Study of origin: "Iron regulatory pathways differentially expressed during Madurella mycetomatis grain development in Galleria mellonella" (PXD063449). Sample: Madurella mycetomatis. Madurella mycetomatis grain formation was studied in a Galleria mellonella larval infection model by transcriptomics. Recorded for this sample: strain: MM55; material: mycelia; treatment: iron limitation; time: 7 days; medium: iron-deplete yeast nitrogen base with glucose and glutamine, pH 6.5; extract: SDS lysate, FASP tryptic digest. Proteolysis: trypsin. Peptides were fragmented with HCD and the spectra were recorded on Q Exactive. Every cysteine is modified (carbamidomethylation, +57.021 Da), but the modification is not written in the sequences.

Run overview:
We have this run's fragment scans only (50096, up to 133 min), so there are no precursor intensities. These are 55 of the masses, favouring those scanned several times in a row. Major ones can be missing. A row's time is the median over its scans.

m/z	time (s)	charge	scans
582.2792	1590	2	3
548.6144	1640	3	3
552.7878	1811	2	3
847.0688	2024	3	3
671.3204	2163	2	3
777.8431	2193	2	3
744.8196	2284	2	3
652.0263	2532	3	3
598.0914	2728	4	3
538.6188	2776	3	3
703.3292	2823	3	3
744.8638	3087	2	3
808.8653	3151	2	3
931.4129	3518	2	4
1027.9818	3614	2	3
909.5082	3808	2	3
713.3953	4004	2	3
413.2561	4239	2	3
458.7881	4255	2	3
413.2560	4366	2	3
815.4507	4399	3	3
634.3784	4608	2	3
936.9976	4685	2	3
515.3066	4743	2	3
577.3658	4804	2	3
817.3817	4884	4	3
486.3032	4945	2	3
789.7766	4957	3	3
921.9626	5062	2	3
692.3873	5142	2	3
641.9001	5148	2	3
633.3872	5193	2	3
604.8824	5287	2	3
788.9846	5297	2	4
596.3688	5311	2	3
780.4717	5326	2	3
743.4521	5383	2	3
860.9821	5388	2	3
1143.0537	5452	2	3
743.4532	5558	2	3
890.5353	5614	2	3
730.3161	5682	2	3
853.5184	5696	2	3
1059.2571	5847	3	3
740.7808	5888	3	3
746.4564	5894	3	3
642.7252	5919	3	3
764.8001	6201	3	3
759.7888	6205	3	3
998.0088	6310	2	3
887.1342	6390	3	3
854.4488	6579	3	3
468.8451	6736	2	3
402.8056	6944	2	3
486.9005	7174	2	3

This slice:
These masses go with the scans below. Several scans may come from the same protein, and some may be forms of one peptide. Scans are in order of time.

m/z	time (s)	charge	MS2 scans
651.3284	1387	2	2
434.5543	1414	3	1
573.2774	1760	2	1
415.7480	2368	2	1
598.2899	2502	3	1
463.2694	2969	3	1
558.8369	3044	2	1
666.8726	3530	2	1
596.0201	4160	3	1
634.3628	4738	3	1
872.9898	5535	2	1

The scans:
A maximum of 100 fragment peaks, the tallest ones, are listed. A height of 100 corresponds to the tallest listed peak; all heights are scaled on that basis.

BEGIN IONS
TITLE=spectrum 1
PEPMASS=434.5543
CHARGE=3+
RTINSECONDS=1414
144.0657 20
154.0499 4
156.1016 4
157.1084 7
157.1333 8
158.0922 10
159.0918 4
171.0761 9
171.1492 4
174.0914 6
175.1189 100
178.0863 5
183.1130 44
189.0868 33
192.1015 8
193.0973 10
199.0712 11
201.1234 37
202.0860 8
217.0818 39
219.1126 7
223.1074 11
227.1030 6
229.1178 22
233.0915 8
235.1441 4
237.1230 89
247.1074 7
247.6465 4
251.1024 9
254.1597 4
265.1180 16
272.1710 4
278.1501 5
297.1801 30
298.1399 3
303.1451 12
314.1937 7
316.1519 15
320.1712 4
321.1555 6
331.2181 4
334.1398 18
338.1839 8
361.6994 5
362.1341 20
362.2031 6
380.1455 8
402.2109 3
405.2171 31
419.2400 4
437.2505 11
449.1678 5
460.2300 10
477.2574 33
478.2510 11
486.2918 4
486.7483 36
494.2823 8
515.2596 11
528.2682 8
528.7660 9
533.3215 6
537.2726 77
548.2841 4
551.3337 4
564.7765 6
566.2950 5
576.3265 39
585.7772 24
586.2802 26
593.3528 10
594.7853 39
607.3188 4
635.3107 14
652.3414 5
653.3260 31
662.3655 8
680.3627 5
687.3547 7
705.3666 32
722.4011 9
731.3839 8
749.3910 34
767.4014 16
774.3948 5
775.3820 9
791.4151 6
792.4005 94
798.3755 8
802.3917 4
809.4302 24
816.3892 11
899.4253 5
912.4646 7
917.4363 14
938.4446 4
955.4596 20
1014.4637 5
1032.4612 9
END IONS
Leading candidate: LDTYSEVYRR - 99%
Protein: 40S ribosomal protein S7 (MMYC01_201837, A0A175WDV5)
Labelled peaks:
| m/z | ion |
|---|---|
| 157.1084 | y1-H2O |
| 158.0922 | y1-NH3 |
| 175.1189 | y1 |
| 189.0868 | DT-CO internal |
| 199.0712 | DT-H2O internal |
| 201.1234 | a2 |
| 217.0818 | DT internal |
| 223.1074 | YS-CO internal |
| 229.1178 | b2 |
| 233.0915 | YS-H2O internal |
| 237.1230 | TY-CO internal |
| 247.1074 | TY-H2O internal |
| 247.6465 | y3++ |
| 251.1024 | YS internal |
| 265.1180 | TY internal |
| 297.1801 | y4++ |
| 298.1399 | SEV-H2O internal |
| 314.1937 | y2-NH3 |
| 316.1519 | SEV internal |
| 320.1712 | YR internal |
| 331.2181 | y2 |
| 361.6994 | y5++ |
| 362.1341 | DTY-H2O internal |
| 380.1455 | DTY internal |
| 405.2171 | y6++ |
| 419.2400 | VYR internal |
| 477.2574 | y3-NH3 |
| 486.7483 | y7++ |
| 494.2823 | y3 |
| 528.2682 | y8-H2O++ |
| 528.7660 | y8-NH3++ |
| 537.2726 | y8++ |
| 548.2841 | EVYR internal |
| 576.3265 | y4-NH3 |
| 585.7772 | y9-H2O++ |
| 586.2802 | y9-NH3++ |
| 593.3528 | y4 |
| 594.7853 | y9++ |
| 705.3666 | y5-NH3 |
| 722.4011 | y5 |
| 791.4151 | y6-H2O |
| 792.4005 | y6-NH3 |
| 809.4302 | y6 |
| 955.4596 | y7-NH3 |

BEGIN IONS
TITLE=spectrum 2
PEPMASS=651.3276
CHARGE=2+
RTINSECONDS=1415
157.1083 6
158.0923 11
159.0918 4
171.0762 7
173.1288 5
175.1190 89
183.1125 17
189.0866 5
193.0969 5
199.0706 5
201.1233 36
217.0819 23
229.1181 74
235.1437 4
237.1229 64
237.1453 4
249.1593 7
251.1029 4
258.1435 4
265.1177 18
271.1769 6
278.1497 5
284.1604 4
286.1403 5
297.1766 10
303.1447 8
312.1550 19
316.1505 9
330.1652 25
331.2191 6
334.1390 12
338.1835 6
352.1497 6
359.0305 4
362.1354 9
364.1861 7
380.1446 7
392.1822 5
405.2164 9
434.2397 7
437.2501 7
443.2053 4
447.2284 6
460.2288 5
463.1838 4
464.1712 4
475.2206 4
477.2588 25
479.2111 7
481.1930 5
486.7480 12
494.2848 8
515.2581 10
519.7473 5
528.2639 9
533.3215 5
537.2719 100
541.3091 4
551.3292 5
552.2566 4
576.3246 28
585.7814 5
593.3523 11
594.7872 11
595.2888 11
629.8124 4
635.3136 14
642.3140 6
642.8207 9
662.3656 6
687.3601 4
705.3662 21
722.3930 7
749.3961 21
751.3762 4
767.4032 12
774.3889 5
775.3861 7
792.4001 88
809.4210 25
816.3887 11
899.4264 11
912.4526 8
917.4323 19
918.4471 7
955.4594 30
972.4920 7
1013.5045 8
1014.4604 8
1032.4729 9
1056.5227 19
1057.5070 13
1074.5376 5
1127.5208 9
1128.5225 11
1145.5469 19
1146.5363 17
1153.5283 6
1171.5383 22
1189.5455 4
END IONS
The same neutral mass as scan 1, in a different charge state and at about the same time. The peaks in common include that scan's y3, y4, y5, y6, y6++, y7++, y8++ and y9++.
Leading candidate: LDTYSEVYRR - 99%
Protein: 40S ribosomal protein S7 (MMYC01_201837, A0A175WDV5)
Labelled peaks:
| m/z | ion |
|---|---|
| 157.1083 | y1-H2O |
| 158.0923 | y1-NH3 |
| 175.1190 | y1 |
| 189.0866 | DT-CO internal |
| 199.0706 | DT-H2O internal |
| 201.1233 | a2 |
| 217.0819 | DT internal |
| 229.1181 | b2 |
| 237.1229 | TY-CO internal |
| 251.1029 | YS internal |
| 265.1177 | TY internal |
| 312.1550 | b3-H2O |
| 316.1505 | SEV internal |
| 330.1652 | b3 |
| 331.2191 | y2 |
| 334.1390 | TYS-H2O internal |
| 352.1497 | TYS internal |
| 362.1354 | DTY-H2O internal |
| 380.1446 | DTY internal |
| 392.1822 | EVY internal |
| 405.2164 | y6++ |
| 475.2206 | b4-H2O |
| 477.2588 | y3-NH3 |
| 479.2111 | YSEV internal |
| 481.1930 | TYSE internal |
| 486.7480 | y7++ |
| 494.2848 | y3 |
| 528.2639 | y8-H2O++ |
| 537.2719 | y8++ |
| 576.3246 | y4-NH3 |
| 585.7814 | y9-H2O++ |
| 593.3523 | y4 |
| 594.7872 | y9++ |
| 595.2888 | y9++ isotope |
| 642.8207 | precursor-NH3++ |
| 705.3662 | y5-NH3 |
| 722.3930 | y5 |
| 792.4001 | y6-NH3 |
| 809.4210 | y6 |
| 955.4594 | y7-NH3 |
| 972.4920 | y7 |
| 1171.5383 | y9-NH3 |

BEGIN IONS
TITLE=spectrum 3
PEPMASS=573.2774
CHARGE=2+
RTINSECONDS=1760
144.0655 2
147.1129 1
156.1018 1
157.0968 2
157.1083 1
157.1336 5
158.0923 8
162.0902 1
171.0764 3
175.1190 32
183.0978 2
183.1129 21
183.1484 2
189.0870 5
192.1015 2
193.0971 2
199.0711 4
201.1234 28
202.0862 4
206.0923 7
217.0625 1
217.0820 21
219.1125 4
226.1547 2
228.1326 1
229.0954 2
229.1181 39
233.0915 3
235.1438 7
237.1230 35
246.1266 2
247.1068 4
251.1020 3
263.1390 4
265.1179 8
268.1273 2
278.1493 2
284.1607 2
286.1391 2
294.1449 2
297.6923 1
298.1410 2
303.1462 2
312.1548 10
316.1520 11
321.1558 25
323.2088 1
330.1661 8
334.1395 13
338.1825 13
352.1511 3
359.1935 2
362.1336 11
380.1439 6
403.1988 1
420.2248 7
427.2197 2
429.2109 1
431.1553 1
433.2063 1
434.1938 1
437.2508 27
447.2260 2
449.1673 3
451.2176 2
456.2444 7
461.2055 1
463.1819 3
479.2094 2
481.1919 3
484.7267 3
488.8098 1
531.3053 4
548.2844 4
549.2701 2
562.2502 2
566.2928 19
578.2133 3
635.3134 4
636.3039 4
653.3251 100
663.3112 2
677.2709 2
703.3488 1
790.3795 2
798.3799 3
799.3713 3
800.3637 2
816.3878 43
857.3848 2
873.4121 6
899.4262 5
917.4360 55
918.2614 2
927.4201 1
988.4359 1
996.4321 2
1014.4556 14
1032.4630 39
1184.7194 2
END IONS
Against scan 2, this peptide measures about 156.10 Da lighter. Shared peaks include that scan's b2, b3 and y1. Shifted by that mass: scan 2's y3 to 338.1825 (y2 here), y4 to 437.2508 (y3 here), y5 to 566.2928 (y4 here), y6 to 653.3251 (y5 here), y7 to 816.3878 (y6 here).
Leading candidate: LDTYSEVYR - 99%
Protein: 40S ribosomal protein S7 (MMYC01_201837, A0A175WDV5)
Labelled peaks:
| m/z | ion |
|---|---|
| 157.1083 | y1-H2O |
| 158.0923 | y1-NH3 |
| 175.1190 | y1 |
| 189.0870 | DT-CO internal |
| 199.0711 | DT-H2O internal |
| 201.1234 | a2 |
| 217.0820 | DT internal |
| 229.1181 | b2 |
| 233.0915 | YS-H2O internal |
| 235.1438 | VY-CO internal |
| 237.1230 | TY-CO internal |
| 247.1068 | TY-H2O internal |
| 251.1020 | YS internal |
| 263.1390 | VY internal |
| 265.1179 | TY internal |
| 298.1410 | SEV-H2O internal |
| 312.1548 | b3-H2O |
| 316.1520 | SEV internal |
| 321.1558 | y2-NH3 |
| 330.1661 | b3 |
| 334.1395 | TYS-H2O internal |
| 338.1825 | y2 |
| 352.1511 | TYS internal |
| 362.1336 | DTY-H2O internal |
| 380.1439 | DTY internal |
| 420.2248 | y3-NH3 |
| 437.2508 | y3 |
| 481.1919 | TYSE internal |
| 548.2844 | y4-H2O |
| 549.2701 | y4-NH3 |
| 562.2502 | b5-H2O |
| 566.2928 | y4 |
| 635.3134 | y5-H2O |
| 636.3039 | y5-NH3 |
| 653.3251 | y5 |
| 798.3799 | y6-H2O |
| 816.3878 | y6 |
| 899.4262 | y7-H2O |
| 917.4360 | y7 |
| 1014.4556 | y8-H2O |
| 1032.4630 | y8 |

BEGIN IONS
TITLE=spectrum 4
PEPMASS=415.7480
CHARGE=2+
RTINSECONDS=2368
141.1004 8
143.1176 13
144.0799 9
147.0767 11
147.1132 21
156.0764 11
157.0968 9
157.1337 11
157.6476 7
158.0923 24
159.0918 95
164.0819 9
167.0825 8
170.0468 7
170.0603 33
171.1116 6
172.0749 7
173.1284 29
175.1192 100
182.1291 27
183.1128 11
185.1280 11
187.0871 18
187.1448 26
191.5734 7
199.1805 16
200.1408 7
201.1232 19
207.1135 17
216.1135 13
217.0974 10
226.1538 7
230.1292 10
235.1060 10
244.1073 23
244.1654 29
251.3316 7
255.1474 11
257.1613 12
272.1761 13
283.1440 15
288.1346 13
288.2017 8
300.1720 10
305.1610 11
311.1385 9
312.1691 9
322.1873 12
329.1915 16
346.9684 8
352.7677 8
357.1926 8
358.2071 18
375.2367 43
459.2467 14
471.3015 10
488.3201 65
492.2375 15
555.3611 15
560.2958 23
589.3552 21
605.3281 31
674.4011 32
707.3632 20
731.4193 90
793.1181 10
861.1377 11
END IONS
Leading candidate: VGWITVR - 90%
Protein: DUF1770 domain-containing protein (MMYC01_202456, A0A175WA63)
Labelled peaks:
| m/z | ion |
|---|---|
| 157.0968 | b2 |
| 158.0923 | y1-NH3 |
| 159.0918 | imm W |
| 173.1284 | TV-CO internal |
| 175.1192 | y1 |
| 183.1128 | TV-H2O internal |
| 201.1232 | TV internal |
| 216.1135 | GW-CO internal |
| 244.1073 | GW internal |
| 257.1613 | y2-NH3 |
| 272.1761 | WI-CO internal |
| 300.1720 | WI internal |
| 329.1915 | y5-NH3++ |
| 357.1926 | GWI internal |
| 358.2071 | y3-NH3 |
| 375.2367 | y3 |
| 471.3015 | y4-NH3 |
| 488.3201 | y4 |
| 674.4011 | y5 |
| 731.4193 | y6 |

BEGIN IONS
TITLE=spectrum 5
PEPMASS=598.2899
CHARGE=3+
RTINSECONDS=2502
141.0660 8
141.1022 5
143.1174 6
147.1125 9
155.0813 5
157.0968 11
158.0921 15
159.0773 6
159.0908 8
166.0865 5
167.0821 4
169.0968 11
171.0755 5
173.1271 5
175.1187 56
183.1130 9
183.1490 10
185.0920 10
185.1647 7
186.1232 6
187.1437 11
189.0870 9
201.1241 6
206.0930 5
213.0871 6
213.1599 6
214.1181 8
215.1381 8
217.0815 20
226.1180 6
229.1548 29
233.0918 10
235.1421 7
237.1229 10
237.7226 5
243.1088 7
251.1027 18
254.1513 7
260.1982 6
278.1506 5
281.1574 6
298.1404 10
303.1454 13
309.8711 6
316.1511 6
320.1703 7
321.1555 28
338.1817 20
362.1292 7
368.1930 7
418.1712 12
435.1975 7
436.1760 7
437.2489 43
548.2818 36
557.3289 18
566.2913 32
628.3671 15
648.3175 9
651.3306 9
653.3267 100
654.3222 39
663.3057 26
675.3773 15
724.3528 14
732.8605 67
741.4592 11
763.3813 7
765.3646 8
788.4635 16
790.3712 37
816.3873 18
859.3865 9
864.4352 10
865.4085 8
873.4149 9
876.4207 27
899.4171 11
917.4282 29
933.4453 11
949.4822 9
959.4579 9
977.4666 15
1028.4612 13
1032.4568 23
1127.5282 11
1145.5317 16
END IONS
Relative to scan 3, the neutral mass is about 647.31 Da heavier. Recurring here: scan 3's y1, y2, y3, y4, y5, y6, y7 and y8. Moved by the same mass: scan 3's b2 to 876.4207 (b8 here), b3 to 977.4666 (b9 here).
Leading candidate: GGVDYRLDTYSEVYR - 99%
Protein: 40S ribosomal protein S7 (MMYC01_201837, A0A175WDV5)
Labelled peaks:
| m/z | ion |
|---|---|
| 157.0968 | GV internal |
| 158.0921 | y1-NH3 |
| 175.1187 | y1 |
| 186.1232 | a3 |
| 189.0870 | DT-CO internal |
| 214.1181 | b3 |
| 217.0815 | DT internal |
| 233.0918 | YS-H2O internal |
| 251.1027 | YS internal |
| 298.1404 | SEV-H2O internal |
| 316.1511 | SEV internal |
| 320.1703 | y2-H2O |
| 321.1555 | y2-NH3 |
| 338.1817 | y2 |
| 435.1975 | DYR internal |
| 437.2489 | y3 |
| 548.2818 | y4-H2O |
| 566.2913 | y4 |
| 651.3306 | y10++ |
| 653.3267 | y5 |
| 724.3528 | y11-NH3++ |
| 732.8605 | y11++ |
| 790.3712 | y12++ |
| 816.3873 | y6 |
| 859.3865 | b8-NH3 |
| 876.4207 | b8 |
| 899.4171 | y7-H2O |
| 917.4282 | y7 |
| 959.4579 | b9-H2O |
| 977.4666 | b9 |
| 1032.4568 | y8 |
| 1127.5282 | y9-H2O |
| 1145.5317 | y9 |

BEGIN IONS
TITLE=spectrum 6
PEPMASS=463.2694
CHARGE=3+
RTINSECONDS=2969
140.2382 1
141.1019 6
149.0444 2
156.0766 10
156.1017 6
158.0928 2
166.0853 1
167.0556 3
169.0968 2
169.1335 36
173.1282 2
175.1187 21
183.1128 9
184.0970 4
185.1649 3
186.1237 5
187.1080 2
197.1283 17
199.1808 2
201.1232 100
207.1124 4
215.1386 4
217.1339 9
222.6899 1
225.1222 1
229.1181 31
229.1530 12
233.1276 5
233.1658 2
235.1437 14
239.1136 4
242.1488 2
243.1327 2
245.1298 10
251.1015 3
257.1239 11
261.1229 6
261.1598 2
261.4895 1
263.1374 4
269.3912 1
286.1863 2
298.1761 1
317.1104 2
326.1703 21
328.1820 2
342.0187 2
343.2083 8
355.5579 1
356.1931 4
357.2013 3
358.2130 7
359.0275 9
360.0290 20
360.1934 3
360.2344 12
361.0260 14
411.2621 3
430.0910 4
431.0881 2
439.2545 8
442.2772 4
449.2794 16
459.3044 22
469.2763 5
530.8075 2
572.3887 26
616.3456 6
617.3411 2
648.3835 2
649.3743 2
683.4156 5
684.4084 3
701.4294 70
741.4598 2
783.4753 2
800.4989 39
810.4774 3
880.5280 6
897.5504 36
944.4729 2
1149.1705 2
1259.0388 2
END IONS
Leading candidate: DLVYPVEIVGKR - 99%
Protein: 40S ribosomal protein S7 (MMYC01_201837, A0A175WDV5)
Labelled peaks:
| m/z | ion |
|---|---|
| 158.0928 | y1-NH3 |
| 169.1335 | PV-CO internal |
| 175.1187 | y1 |
| 186.1237 | GK internal |
| 197.1283 | PV internal |
| 201.1232 | a2 |
| 215.1386 | EI-CO internal |
| 225.1222 | EI-H2O internal |
| 229.1181 | b2 |
| 233.1276 | YP-CO internal |
| 235.1437 | VY-CO internal |
| 243.1327 | EI internal |
| 261.1229 | YP internal |
| 263.1374 | VY internal |
| 286.1863 | y2-NH3 |
| 326.1703 | PVE internal |
| 343.2083 | y3-NH3 |
| 360.1934 | VYP internal |
| 360.2344 | y3 |
| 439.2545 | PVEI internal |
| 442.2772 | y4-NH3 |
| 449.2794 | y8++ |
| 459.3044 | y4 |
| 530.8075 | y9++ |
| 572.3887 | y5 |
| 683.4156 | y6-H2O |
| 684.4084 | y6-NH3 |
| 701.4294 | y6 |
| 783.4753 | y7-NH3 |
| 800.4989 | y7 |
| 880.5280 | y8-NH3 |
| 897.5504 | y8 |

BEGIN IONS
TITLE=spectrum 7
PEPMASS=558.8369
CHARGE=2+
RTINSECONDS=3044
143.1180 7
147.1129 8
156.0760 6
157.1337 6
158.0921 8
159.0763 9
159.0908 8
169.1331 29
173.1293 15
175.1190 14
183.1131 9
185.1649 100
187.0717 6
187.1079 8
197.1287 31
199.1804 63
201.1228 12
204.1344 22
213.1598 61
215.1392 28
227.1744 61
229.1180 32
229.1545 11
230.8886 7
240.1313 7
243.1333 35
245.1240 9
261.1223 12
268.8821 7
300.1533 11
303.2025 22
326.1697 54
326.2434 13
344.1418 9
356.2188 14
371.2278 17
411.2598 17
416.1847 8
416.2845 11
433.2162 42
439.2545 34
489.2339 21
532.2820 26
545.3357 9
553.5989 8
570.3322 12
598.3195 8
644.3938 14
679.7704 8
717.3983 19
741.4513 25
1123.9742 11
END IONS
Leading candidate: LVYPVEIVGK - 99%
Protein: 40S ribosomal protein S7 (MMYC01_201837, A0A175WDV5)
Labelled peaks:
| m/z | ion |
|---|---|
| 147.1129 | y1 |
| 185.1649 | a2 |
| 187.1079 | y2-NH3 |
| 204.1344 | y2 |
| 213.1598 | b2 |
| 303.2025 | y3 |
| 326.1697 | PVE internal |
| 371.2278 | y7++ |
| 416.2845 | y4 |
| 439.2545 | PVEI internal |
| 489.2339 | YPVE internal |
| 644.3938 | y6 |
| 741.4513 | y7 |

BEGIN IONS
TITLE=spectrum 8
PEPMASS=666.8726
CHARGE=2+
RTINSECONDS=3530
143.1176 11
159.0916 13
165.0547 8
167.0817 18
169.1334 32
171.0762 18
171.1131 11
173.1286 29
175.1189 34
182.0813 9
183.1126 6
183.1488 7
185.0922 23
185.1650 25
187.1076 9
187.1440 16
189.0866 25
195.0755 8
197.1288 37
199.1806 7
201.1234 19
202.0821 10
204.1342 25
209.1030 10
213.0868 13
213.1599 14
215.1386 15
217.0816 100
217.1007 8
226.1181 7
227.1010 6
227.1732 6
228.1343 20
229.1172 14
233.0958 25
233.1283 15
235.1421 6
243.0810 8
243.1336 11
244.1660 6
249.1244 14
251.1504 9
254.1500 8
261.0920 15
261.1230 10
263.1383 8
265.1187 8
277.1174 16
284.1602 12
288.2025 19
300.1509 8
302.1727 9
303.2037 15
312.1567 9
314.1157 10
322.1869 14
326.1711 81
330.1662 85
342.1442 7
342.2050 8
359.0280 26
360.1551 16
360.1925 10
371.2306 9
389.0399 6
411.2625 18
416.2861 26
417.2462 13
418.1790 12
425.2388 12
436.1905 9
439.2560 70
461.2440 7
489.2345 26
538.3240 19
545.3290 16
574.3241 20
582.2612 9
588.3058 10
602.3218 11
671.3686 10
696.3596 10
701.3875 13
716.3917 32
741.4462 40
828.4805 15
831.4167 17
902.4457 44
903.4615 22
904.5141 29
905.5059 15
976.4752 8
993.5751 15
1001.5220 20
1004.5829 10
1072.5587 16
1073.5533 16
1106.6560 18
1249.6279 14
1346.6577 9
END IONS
Against scan 7, this peptide measures about 216.07 Da heavier. Recurring here: that scan's y2, y3, y4, y7 and y7++.
Leading candidate: TDLVYPVEIVGK - 99%
Protein: 40S ribosomal protein S7 (MMYC01_201837, A0A175WDV5)
Labelled peaks:
| m/z | ion |
|---|---|
| 187.1076 | y2-NH3 |
| 189.0866 | a2 |
| 204.1342 | y2 |
| 217.0816 | b2 |
| 302.1727 | a3 |
| 303.2037 | y3 |
| 312.1567 | b3-H2O |
| 326.1711 | PVE internal |
| 330.1662 | b3 |
| 342.2050 | VEI internal |
| 360.1925 | VYP internal |
| 371.2306 | y7++ |
| 416.2861 | y4 |
| 439.2560 | PVEI internal |
| 489.2345 | YPVE internal |
| 538.3240 | PVEIV internal |
| 545.3290 | y5 |
| 741.4462 | y7 |
| 904.5141 | y8 |

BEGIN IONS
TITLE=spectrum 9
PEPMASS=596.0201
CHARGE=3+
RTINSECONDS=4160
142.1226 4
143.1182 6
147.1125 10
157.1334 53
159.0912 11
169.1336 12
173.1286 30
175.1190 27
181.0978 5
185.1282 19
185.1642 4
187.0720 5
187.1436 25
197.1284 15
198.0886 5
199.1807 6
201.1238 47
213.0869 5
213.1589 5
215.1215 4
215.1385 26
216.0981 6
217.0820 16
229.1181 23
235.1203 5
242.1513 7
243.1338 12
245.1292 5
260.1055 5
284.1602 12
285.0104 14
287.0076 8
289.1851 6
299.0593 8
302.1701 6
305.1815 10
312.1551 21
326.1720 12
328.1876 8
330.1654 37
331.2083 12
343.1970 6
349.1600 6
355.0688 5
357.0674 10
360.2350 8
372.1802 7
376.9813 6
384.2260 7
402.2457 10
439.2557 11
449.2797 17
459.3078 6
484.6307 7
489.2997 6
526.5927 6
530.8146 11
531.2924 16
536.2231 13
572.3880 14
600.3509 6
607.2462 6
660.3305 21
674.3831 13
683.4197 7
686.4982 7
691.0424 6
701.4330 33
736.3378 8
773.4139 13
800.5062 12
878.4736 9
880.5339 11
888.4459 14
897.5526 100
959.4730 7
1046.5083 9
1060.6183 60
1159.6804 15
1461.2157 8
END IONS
Relative to scan 6, the neutral mass is about 398.25 Da heavier. Shared peaks include that scan's y3, y4, y5, y6, y7, y8, y8++ and y9++.
Leading candidate: AILTDLVYPVEIVGKR - 99%
Protein: 40S ribosomal protein S7 (MMYC01_201837, A0A175WDV5)
Labelled peaks:
| m/z | ion |
|---|---|
| 157.1334 | a2 |
| 175.1190 | y1 |
| 185.1282 | b2 |
| 312.1551 | LTD-H2O internal |
| 326.1720 | PVE internal |
| 328.1876 | DLV internal |
| 330.1654 | LTD internal |
| 360.2350 | y3 |
| 439.2557 | PVEI internal |
| 449.2797 | y8++ |
| 459.3078 | y4 |
| 530.8146 | y9++ |
| 572.3880 | y5 |
| 683.4197 | y6-H2O |
| 701.4330 | y6 |
| 800.5062 | y7 |
| 880.5339 | y8-NH3 |
| 897.5526 | y8 |
| 1060.6183 | y9 |
| 1159.6804 | y10 |

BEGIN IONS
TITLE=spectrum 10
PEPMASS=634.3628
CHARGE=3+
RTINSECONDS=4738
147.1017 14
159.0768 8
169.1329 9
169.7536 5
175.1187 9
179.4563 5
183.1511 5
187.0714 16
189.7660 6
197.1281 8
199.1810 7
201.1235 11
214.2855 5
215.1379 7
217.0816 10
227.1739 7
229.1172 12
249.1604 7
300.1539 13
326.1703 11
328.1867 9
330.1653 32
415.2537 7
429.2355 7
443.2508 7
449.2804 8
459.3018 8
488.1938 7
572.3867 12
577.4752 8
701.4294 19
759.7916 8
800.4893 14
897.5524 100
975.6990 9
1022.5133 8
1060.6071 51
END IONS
Against scan 9, this peptide measures about 115.03 Da heavier. Shared peaks include that scan's y1, y4, y5, y6, y7, y8, y8++ and y9. Moved by the same mass: that scan's b2 to 300.1539 (b3 here).
Leading candidate: DAILTDLVYPVEIVGKR - 99%
Protein: 40S ribosomal protein S7 (MMYC01_201837, A0A175WDV5)
Labelled peaks:
| m/z | ion |
|---|---|
| 159.0768 | a2 |
| 169.1329 | PV-CO internal |
| 175.1187 | y1 |
| 187.0714 | b2 |
| 197.1281 | PV internal |
| 199.1810 | IL-CO internal |
| 201.1235 | DL-CO internal |
| 215.1379 | LT internal |
| 217.0816 | TD internal |
| 227.1739 | IL internal |
| 229.1172 | DL internal |
| 300.1539 | b3 |
| 326.1703 | PVE internal |
| 328.1867 | DLV internal |
| 330.1653 | LTD internal |
| 429.2355 | TDLV internal |
| 443.2508 | ILTD internal |
| 449.2804 | y8++ |
| 459.3018 | y4 |
| 572.3867 | y5 |
| 701.4294 | y6 |
| 800.4893 | y7 |
| 897.5524 | y8 |
| 1060.6071 | y9 |

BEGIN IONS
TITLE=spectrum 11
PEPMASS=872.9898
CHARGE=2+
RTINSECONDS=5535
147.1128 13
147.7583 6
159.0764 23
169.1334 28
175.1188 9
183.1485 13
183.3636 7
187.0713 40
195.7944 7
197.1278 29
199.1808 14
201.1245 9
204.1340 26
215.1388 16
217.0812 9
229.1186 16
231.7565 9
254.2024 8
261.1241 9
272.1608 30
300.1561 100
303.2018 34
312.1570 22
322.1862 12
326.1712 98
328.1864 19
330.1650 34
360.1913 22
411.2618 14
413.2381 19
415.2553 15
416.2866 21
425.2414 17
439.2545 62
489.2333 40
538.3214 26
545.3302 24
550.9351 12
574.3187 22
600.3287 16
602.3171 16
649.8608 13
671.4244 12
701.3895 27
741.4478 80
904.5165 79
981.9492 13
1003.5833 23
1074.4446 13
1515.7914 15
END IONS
Against scan 10, the neutral mass is about 156.10 Da lighter. Shared peaks include scan 10's b2 and b3. Moved by the same mass: scan 10's y4 to 303.2018 (y3 here), y5 to 416.2866 (y4 here), y6 to 545.3302 (y5 here), y8 to 741.4478 (y7 here), y9 to 904.5165 (y8 here).
Leading candidate: DAILTDLVYPVEIVGK - 99%
Protein: 40S ribosomal protein S7 (MMYC01_201837, A0A175WDV5)
Labelled peaks:
| m/z | ion |
|---|---|
| 147.1128 | y1 |
| 159.0764 | a2 |
| 169.1334 | PV-CO internal |
| 187.0713 | b2 |
| 197.1278 | PV internal |
| 201.1245 | DL-CO internal |
| 204.1340 | y2 |
| 215.1388 | LT internal |
| 217.0812 | TD internal |
| 229.1186 | DL internal |
| 261.1241 | YP internal |
| 272.1608 | a3 |
| 300.1561 | b3 |
| 303.2018 | y3 |
| 312.1570 | LTD-H2O internal |
| 326.1712 | PVE internal |
| 328.1864 | DLV internal |
| 330.1650 | LTD internal |
| 360.1913 | VYP internal |
| 413.2381 | b4 |
| 416.2866 | y4 |
| 439.2545 | PVEI internal |
| 489.2333 | YPVE internal |
| 538.3214 | PVEIV internal |
| 545.3302 | y5 |
| 741.4478 | y7 |
| 904.5165 | y8 |
| 1003.5833 | y9 |

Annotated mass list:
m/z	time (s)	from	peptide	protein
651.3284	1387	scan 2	LDTYSEVYRR	40S ribosomal protein S7 (A0A175WDV5)
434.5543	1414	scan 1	LDTYSEVYRR	40S ribosomal protein S7 (A0A175WDV5)
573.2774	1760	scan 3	LDTYSEVYR	40S ribosomal protein S7 (A0A175WDV5)
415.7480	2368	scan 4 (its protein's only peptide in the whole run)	VGWITVR	DUF1770 domain-containing protein (A0A175WA63) (rests on one peptide)
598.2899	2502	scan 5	GGVDYRLDTYSEVYR	40S ribosomal protein S7 (A0A175WDV5)
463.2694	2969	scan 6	DLVYPVEIVGKR	40S ribosomal protein S7 (A0A175WDV5)
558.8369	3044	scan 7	LVYPVEIVGK	40S ribosomal protein S7 (A0A175WDV5)
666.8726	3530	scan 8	TDLVYPVEIVGK	40S ribosomal protein S7 (A0A175WDV5)
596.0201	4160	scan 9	AILTDLVYPVEIVGKR	40S ribosomal protein S7 (A0A175WDV5)
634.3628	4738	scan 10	DAILTDLVYPVEIVGKR	40S ribosomal protein S7 (A0A175WDV5)
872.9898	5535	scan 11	DAILTDLVYPVEIVGK	40S ribosomal protein S7 (A0A175WDV5)

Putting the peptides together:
- Scans 1, 2, 3, 5, 6, 7, 8, 9, 10 and 11: 9 peptides of 40S ribosomal protein S7 (MMYC01_201837, A0A175WDV5). These scans cover residues 133-149 and 170-185 of its 203 residues.